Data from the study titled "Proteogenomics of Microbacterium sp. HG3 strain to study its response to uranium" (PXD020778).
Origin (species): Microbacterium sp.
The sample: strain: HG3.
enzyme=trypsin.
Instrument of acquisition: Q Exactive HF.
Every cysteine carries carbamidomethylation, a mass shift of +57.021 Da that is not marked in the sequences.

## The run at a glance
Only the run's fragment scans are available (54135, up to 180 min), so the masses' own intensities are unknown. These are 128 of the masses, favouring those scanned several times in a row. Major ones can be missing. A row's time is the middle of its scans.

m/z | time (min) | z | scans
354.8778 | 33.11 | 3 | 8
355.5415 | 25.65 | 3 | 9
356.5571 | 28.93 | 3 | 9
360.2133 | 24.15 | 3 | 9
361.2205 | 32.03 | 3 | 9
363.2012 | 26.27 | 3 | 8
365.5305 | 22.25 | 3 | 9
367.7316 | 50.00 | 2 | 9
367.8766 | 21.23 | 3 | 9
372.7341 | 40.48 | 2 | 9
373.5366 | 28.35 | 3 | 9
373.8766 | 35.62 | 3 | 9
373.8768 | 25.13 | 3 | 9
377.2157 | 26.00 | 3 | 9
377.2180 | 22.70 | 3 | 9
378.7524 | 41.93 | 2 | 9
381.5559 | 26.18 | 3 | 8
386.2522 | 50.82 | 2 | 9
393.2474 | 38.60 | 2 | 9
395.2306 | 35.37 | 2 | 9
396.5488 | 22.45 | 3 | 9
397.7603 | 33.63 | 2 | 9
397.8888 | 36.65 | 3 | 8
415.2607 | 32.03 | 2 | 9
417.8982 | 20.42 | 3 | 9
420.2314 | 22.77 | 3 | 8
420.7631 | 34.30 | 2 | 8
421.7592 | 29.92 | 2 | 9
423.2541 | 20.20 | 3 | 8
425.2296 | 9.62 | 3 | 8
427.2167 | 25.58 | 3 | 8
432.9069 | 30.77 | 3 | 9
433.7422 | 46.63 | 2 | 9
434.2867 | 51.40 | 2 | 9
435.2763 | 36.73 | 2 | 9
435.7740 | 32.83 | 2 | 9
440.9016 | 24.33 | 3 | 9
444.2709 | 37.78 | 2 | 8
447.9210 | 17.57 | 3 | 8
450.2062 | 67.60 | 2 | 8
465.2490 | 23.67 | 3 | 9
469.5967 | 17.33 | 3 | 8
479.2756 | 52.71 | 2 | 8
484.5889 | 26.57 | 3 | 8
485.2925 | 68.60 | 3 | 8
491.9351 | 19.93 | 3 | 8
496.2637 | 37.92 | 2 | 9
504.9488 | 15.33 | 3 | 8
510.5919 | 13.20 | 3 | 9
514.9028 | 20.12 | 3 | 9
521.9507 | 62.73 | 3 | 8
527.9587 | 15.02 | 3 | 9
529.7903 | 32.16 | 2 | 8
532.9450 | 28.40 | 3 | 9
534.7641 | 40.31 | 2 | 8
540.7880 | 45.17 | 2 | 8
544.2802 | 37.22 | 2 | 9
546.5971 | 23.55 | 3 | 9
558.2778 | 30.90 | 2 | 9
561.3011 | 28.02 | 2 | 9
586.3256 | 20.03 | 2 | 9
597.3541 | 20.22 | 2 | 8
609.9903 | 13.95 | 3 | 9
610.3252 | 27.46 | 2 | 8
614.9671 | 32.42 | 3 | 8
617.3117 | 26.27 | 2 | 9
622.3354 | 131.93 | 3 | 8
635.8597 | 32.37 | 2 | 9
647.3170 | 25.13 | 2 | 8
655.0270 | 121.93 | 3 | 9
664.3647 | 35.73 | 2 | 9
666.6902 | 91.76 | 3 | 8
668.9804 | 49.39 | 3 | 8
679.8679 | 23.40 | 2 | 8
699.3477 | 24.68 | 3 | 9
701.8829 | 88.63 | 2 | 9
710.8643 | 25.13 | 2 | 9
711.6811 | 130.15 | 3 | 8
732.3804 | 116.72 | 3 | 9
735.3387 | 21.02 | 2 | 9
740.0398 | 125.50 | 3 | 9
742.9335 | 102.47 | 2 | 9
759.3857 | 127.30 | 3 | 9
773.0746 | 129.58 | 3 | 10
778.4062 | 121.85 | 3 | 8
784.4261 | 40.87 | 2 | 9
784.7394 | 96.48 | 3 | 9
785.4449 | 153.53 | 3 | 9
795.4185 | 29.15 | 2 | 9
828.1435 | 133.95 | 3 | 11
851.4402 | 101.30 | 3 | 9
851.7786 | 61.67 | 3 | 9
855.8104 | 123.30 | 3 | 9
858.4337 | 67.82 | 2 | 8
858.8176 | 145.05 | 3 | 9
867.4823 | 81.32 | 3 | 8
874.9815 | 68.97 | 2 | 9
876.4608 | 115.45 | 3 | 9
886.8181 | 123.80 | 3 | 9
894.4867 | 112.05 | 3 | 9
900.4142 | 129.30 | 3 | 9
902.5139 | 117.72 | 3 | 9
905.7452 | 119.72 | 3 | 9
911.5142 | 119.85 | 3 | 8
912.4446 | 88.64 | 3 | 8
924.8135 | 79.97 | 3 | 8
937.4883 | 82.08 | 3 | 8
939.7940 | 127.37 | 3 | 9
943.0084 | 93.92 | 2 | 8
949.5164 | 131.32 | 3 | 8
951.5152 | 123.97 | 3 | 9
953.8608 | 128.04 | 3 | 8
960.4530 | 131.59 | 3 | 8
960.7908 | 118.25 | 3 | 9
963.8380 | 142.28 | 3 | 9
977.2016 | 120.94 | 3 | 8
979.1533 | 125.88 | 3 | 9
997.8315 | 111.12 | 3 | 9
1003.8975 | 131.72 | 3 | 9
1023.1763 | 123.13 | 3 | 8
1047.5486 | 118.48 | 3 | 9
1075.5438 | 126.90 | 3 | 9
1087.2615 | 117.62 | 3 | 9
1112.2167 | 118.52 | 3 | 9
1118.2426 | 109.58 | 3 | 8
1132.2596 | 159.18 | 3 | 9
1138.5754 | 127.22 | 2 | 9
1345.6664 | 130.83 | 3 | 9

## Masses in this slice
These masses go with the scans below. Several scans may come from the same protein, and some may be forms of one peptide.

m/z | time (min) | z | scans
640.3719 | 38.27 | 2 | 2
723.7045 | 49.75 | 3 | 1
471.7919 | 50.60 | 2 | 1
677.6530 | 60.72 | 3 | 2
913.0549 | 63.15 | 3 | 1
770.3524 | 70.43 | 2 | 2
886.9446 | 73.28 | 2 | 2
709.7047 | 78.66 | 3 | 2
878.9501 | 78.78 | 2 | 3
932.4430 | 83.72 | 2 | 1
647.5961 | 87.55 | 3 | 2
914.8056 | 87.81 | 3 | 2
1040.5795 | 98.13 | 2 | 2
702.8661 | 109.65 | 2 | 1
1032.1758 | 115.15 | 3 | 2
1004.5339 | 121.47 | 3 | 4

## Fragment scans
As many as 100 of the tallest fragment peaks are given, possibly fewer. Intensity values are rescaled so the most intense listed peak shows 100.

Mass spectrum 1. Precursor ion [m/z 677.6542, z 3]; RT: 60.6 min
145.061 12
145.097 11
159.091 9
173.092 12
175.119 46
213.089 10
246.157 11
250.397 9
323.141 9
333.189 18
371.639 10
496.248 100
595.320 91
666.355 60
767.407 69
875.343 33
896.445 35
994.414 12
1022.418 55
Putative peptide: GSDDSGREAFLETAVYSAR
Conf.: 99%
Explained peaks: y4 at 496.25, y5 at 595.32, y7 at 767.41, y6 at 666.36, b10 at 1022.42, y1 at 175.12, y8 at 896.45, b9 at 875.34, y3 at 333.19, int TA at 173.09, b2 at 145.06, int TA-CO at 145.10, y2 at 246.16

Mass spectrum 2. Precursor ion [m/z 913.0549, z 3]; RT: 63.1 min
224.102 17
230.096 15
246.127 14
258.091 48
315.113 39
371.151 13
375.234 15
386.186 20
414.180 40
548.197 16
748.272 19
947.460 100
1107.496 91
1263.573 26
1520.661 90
Putative peptide: CLNCAEGPTDVPCGVCPSCVELSR
Conf.: 90%
From: DNA polymerase III subunit gamma/tau (dnaX, A0AAD3X525, Microbacterium maritypicum)
Explained peaks: y8 at 947.46, y9 at 1107.50, y13 at 1520.66, int PC at 258.09, int VPCG at 414.18, int PCG at 315.11, y11 at 1263.57, b6 at 748.27, b4 at 548.20, int PC-CO at 230.10, y3 at 375.23, a2 at 246.13

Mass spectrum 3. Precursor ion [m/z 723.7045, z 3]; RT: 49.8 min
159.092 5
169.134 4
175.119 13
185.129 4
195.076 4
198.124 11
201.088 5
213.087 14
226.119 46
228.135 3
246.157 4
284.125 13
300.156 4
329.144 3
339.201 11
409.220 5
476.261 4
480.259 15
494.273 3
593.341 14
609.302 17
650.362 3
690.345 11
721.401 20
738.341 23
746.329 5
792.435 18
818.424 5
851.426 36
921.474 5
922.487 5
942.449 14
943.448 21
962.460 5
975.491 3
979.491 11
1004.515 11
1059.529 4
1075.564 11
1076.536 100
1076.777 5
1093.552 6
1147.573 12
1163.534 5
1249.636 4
Putative peptide: IGHSVVGAAETAPQLEEAYAR
Conf.: 99%
Explained peaks: y9 at 1076.54, int PQ at 226.12, y7 at 851.43, y6 at 738.34, b8 at 721.40, b9 at 792.44, y5 at 609.30, y4 at 480.26, b6 at 593.34, y1 at 175.12, y10 at 1147.57, int PQ-CO at 198.12, y8 at 979.49, b12-H2O at 1075.56, b11-H2O at 1004.52, int PQL at 339.20, b12 at 1093.55, y3 at 409.22, int AE at 201.09, b10 at 921.47, y2 at 246.16, b5-H2O at 476.26, b7 at 650.36, b5 at 494.27, int VGA at 228.14, int GAAE at 329.14

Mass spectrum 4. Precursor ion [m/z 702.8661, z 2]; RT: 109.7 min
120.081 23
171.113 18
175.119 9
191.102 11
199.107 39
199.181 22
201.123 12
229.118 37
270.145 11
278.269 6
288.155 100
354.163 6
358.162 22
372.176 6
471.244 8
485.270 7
Putative peptide: VEELIDFVTAPTA
Conf.: 90%
Explained peaks: y3 at 288.16, int PT at 199.11, b2 at 229.12, imm F at 120.08, b3 at 358.16, int PT-CO at 171.11, a2 at 201.12, y2 at 191.10, y3-H2O at 270.15, b4 at 471.24, int EEL at 372.18, int EEL-H2O at 354.16

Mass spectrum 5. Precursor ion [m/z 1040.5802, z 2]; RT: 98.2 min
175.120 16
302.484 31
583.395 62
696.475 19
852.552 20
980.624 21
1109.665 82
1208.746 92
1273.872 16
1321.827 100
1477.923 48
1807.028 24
Putative peptide: LCAEEGVIVEQGVLPLVVR
Conf.: 99%
From: DNA polymerase III subunit gamma/tau (dnaX, A0AAD3X525, Microbacterium maritypicum)
Explained peaks: y12 at 1321.83, y11 at 1208.75, y10 at 1109.67, y5 at 583.40, y14 at 1477.92, y17 at 1807.03, y9 at 980.62, y8 at 852.55, y6 at 696.48, y1 at 175.12

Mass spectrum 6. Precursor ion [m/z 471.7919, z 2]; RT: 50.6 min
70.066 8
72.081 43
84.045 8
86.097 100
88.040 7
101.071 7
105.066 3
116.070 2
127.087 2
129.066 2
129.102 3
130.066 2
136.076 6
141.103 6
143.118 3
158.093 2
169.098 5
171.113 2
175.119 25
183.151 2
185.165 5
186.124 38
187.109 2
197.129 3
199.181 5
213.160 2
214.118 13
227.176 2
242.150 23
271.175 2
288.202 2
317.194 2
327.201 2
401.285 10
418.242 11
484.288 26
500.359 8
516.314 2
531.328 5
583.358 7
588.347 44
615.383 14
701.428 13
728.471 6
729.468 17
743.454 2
Putative peptide: AGLLGITAAR
Conf.: 99%
Explained peaks: imm L/I at 86.10, y6 at 588.35, y1 at 175.12, b3 at 242.15, y7 at 701.43, y4 at 418.24, a2 at 101.07, y5 at 531.33, int LL-CO at 199.18, int GL-CO at 143.12, b2 at 129.07, y1-NH3 at 158.09, y3 at 317.19, int GL at 171.11, int LL at 227.18

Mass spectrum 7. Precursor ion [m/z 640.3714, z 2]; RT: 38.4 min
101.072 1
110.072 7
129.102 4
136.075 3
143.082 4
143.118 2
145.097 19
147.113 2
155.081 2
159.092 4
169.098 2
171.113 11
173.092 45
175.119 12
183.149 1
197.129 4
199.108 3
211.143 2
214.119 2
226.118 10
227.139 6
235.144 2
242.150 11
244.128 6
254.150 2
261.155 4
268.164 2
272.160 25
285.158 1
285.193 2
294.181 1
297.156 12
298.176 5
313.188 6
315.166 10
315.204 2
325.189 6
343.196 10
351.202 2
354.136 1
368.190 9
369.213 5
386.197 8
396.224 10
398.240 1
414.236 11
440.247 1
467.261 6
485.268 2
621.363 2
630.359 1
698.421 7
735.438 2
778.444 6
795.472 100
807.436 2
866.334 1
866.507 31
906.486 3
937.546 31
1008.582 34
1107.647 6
Putative peptide: TAVAAAPPVVVER
Conf.: 99%
Explained peaks: y7 at 795.47, b2 at 173.09, y10 at 1008.58, y9 at 937.55, y8 at 866.51, b3 at 272.16, a2 at 145.10, y1 at 175.12, int AVA at 242.15, b5 at 414.24, int AV at 171.11, b4 at 343.20, b5-H2O at 396.22, y6 at 698.42, b4-H2O at 325.19, b6-H2O at 467.26, b9 at 778.44, y11 at 1107.65, int AVAA at 313.19, int AA at 143.08, int PV at 197.13, int AAA at 214.12, int AV-CO at 143.12, int PPVVVE at 621.36, b3-H2O at 254.15, b6 at 485.27, int AP at 169.10, a4 at 315.20, b2-H2O at 155.08, y7++ at 398.24, int PPV at 294.18

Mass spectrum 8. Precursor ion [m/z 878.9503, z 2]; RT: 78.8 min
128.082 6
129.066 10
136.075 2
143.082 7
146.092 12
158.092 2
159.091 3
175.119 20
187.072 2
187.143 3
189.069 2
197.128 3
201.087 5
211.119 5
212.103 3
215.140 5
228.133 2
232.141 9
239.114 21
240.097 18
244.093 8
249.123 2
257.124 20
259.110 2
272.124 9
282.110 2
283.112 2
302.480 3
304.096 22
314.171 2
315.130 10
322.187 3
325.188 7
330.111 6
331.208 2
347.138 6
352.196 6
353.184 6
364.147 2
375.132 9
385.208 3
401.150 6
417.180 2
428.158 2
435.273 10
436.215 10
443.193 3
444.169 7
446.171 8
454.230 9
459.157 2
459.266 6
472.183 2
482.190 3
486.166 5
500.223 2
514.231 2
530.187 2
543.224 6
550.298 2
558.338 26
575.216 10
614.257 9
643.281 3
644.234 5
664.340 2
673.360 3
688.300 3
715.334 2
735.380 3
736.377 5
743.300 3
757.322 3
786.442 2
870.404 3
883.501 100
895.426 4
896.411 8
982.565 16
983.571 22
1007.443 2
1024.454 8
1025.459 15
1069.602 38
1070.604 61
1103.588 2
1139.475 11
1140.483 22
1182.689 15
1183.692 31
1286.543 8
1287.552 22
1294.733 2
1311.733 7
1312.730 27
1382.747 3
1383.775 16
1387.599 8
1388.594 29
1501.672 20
Putative peptide: MGDAAELSVPLDVQVGR
Conf.: 99%
Explained peaks: y8 at 883.50, y10 at 1069.60, y5 at 558.34, b3 at 304.10, y1 at 175.12, y9 at 982.57, y11 at 1182.69, b6 at 575.22, int GDAA at 315.13, y2 at 232.14, b4 at 375.13, int AAE at 272.12, int GDA at 244.09, b5 at 446.17, y12 at 1311.73, a4 at 347.14, y4 at 459.27, b8-H2O at 757.32, b7 at 688.30, int AAEL at 385.21, y6 at 673.36, y13 at 1382.75, y3 at 331.21, int AEL at 314.17, b2 at 189.07, y7 at 786.44, y1-NH3 at 158.09, b5-H2O at 428.16

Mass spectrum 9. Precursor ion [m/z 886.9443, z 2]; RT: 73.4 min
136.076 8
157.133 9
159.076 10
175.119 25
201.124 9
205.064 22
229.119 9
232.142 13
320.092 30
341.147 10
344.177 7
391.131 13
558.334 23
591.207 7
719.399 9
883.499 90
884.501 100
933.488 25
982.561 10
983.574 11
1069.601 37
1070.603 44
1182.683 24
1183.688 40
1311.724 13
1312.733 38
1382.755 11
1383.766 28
Against scan 8, the neutral mass is about 15.99 Da heavier. Recurring here: that scan's y2, y5, y8, y9, y10, y11, y12 and y13. Moved by the same mass: scan 8's b2 to 205.06, b3 to 320.09, b6 to 591.21.
Putative peptide: M[Oxidation]GDAAELSVPLDVQVGR
Conf.: 99%
Explained peaks: y8 13C at 884.50, y8 at 883.50, y10 13C at 1070.60, y10 at 1069.60, b3 at 320.09, y1 at 175.12, y11 at 1182.68, y5 at 558.33, b2 at 205.06, b4 at 391.13, y12 at 1311.72, y2 at 232.14, y13 at 1382.76, y9 at 982.56, int LS at 201.12, int LD at 229.12, b6 at 591.21

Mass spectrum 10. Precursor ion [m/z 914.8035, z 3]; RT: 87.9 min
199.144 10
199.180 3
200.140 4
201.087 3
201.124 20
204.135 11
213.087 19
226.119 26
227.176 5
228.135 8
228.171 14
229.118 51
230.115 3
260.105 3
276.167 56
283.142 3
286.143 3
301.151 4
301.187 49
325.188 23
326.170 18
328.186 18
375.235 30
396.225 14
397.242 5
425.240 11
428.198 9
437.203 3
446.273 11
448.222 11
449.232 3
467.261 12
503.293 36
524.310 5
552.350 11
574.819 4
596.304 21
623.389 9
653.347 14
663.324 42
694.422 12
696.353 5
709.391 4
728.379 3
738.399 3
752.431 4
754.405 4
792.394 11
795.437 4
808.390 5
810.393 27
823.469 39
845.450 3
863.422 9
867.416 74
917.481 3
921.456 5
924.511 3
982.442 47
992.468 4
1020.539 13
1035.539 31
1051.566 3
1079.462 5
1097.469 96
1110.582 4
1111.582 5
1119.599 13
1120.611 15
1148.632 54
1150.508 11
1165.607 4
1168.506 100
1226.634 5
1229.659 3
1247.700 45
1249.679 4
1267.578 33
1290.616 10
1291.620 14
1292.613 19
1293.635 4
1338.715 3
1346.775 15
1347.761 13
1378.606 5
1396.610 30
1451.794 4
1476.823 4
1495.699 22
Putative peptide: KVPQVAAEPDLVVEVADDGFCGAVTR
Conf.: 90%
Explained peaks: y11 at 1168.51, y10 at 1097.47, y8 at 867.42, y2 at 276.17, b11 at 1148.63, int DL at 229.12, y9 at 982.44, b12 at 1247.70, y6 at 663.32, b8 at 823.47, y5 at 503.29, y12 at 1267.58, b10 at 1035.54, y13 at 1396.61, y3 at 375.24, y7 at 810.39, int PQ at 226.12, int VPQ at 325.19, int PQVAAE at 596.30, int VT at 201.12, int PD at 213.09, int DLV at 328.19, int PDL at 326.17, b13 at 1346.78, int PQVA at 396.23, int PDLVVE at 653.35, b2 at 228.17, b7 at 694.42, int PQVAA at 467.26, int PDLV at 425.24, b5 at 552.35, y4 at 446.27, int VV at 199.14, b6 at 623.39, int QV at 228.14, int PDLVV at 524.31, y13-H2O at 1378.61, y10-H2O at 1079.46, int QV-CO at 200.14, b11++ at 574.82, int AE at 201.09, int VAD at 286.14

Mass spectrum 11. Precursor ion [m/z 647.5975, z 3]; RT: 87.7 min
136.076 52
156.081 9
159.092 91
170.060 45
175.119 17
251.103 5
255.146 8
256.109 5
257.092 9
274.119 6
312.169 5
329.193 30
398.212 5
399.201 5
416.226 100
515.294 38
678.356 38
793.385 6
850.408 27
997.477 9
Putative peptide: none found

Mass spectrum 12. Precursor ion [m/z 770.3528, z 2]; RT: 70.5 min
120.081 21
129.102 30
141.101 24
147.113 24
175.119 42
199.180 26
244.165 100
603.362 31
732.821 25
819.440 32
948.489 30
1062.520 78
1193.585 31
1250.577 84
Putative peptide: ASMGMNETDLMALR
Conf.: 99%
Explained peaks: y11 at 1250.58, y9 at 1062.52, y1 at 175.12, y7 at 819.44, y10 at 1193.59, y5 at 603.36, y8 at 948.49

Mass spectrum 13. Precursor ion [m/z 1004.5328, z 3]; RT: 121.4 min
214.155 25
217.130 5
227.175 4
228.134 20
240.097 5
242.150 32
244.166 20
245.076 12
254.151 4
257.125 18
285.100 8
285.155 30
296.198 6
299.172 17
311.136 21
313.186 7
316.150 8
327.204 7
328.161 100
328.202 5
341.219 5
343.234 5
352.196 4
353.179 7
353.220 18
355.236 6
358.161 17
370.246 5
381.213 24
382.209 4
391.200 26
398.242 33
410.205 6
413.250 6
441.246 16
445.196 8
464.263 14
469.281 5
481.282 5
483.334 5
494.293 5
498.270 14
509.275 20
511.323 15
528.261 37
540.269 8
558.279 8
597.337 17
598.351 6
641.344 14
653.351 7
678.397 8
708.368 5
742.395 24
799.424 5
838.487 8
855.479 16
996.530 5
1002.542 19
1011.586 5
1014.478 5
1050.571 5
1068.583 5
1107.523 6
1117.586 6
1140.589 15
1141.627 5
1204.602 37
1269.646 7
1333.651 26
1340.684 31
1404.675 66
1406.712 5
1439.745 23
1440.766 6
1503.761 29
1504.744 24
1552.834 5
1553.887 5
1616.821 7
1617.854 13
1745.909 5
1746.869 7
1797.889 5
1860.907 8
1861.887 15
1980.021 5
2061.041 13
Putative peptide: AQQLGVQLLSLDELVAESDFLTIHM[Oxidation]PK
Conf.: 99%
From: Phosphoglycerate dehydrogenase (serA, A0ACD4B1K4, Microbacterium maritypicum)
Explained peaks: b3 at 328.16, y12 at 1404.68, y10 at 1204.60, y4 at 528.26, int QLGV at 398.24, int QL at 242.15, y12-CH4SO at 1340.68, int GVQ at 285.16, y13 at 1503.76, y11 at 1333.65, y3 at 391.20, int QL-CO at 214.16, y6 at 742.40, b3-NH3 at 311.14, y2 at 244.17, int VQ at 228.13, y8 at 1002.54, int QQ at 257.13, b6 at 597.34, int QLG at 299.17, int LDE at 358.16, b4 at 441.25, y7 at 855.48, y4-CH4SO at 464.26, b5 at 498.27, y5 at 641.34, y18 at 2061.04, int DE at 245.08, int SLDE at 445.20, b8 at 838.49, int HM[Oxidation] at 285.10, int SLD at 316.15, y16 at 1860.91, y6-CH4SO at 678.40, y14 at 1616.82, y11-CH4SO at 1269.65, y3-CH4SO at 327.20, int QLL at 355.24, y9 at 1117.59, a4 at 413.25, b7-NH3 at 708.37, y15 at 1745.91, int VQL at 341.22, y14-CH4SO at 1552.83, int TIH at 352.20, int LL at 227.18

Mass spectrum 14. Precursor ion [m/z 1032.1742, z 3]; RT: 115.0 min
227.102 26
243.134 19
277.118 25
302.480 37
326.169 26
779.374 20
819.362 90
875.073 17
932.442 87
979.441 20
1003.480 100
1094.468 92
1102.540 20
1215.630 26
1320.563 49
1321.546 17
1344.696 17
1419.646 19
Putative peptide: HAVDAGEVEADPEVLAFELVALNEEANSR
Conf.: 90%
Explained peaks: y9 at 1003.48, b11 at 1094.47, y7 at 819.36, y8 at 932.44, b13 at 1320.56, int PE at 227.10, y11 at 1215.63, int PEV at 326.17, int FE at 277.12, y10 at 1102.54, b8 at 779.37, b10 at 979.44, b14 at 1419.65, int EL at 243.13, y12 at 1344.70

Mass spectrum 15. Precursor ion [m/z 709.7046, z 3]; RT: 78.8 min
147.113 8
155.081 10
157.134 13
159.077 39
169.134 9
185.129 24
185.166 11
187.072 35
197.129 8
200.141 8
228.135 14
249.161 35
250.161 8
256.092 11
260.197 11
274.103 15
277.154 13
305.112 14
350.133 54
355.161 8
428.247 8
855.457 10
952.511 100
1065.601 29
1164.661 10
Putative peptide: GEYLGDTVQVIPHITDEIK
Conf.: 90%
From: CTP synthase (pyrG, A0AAD3X5P0, Microbacterium maritypicum)
Explained peaks: y8 at 952.51, b3 at 350.13, a2 at 159.08, b2 at 187.07, int YL-CO at 249.16, y9 at 1065.60, int GDT at 274.10, int VQ at 228.14, int YL at 277.15, y2 at 260.20, int GDT-H2O at 256.09, y7 at 855.46, y10 at 1164.66, y1 at 147.11, int TVQV at 428.25, int VQ-CO at 200.14

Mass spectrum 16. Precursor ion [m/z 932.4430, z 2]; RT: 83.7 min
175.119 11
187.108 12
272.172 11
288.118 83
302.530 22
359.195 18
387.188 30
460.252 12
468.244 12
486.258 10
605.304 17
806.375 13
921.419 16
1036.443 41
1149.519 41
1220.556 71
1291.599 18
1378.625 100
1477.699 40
Putative peptide: TADVVSAALDDMSGATSPR
Conf.: 99%
From: DNA polymerase III subunit gamma/tau (dnaX, A0AAD3X525, Microbacterium maritypicum)
Explained peaks: y14 at 1378.63, b3 at 288.12, y12 at 1220.56, y10 at 1036.44, y11 at 1149.52, y15 at 1477.70, b4 at 387.19, y13 at 1291.60, a4 at 359.20, y9 at 921.42, y8 at 806.38, y4 at 460.25, int VS at 187.11, b5-H2O at 468.24, y1 at 175.12, y2 at 272.17, b5 at 486.26

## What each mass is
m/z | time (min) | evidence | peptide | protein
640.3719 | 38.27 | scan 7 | TAVAAAPPVVVER | -
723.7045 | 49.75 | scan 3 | IGHSVVGAAETAPQLEEAYAR | -
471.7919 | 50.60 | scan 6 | AGLLGITAAR | -
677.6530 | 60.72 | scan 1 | GSDDSGREAFLETAVYSAR | -
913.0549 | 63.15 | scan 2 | CLNCAEGPTDVPCGVCPSCVELSR | dnaX
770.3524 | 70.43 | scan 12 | ASMGMNETDLMALR | -
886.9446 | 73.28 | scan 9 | M[Oxidation]GDAAELSVPLDVQVGR | -
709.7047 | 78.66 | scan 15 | GEYLGDTVQVIPHITDEIK | pyrG
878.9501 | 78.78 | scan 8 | MGDAAELSVPLDVQVGR | -
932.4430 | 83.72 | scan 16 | TADVVSAALDDMSGATSPR | dnaX
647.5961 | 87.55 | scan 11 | not assigned | -
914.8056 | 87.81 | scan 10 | KVPQVAAEPDLVVEVADDGFCGAVTR | -
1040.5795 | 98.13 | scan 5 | LCAEEGVIVEQGVLPLVVR | dnaX
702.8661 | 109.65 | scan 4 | VEELIDFVTAPTA | -
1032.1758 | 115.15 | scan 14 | HAVDAGEVEADPEVLAFELVALNEEANSR | -
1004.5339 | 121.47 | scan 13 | AQQLGVQLLSLDELVAESDFLTIHM[Oxidation]PK | serA

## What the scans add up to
- Scans 2, 5 and 16: 3 peptides of DNA polymerase III subunit gamma/tau (dnaX, A0AAD3X525, Microbacterium maritypicum). These scans cover residues 60-83, 191-209 and 340-358 of its 759 residues.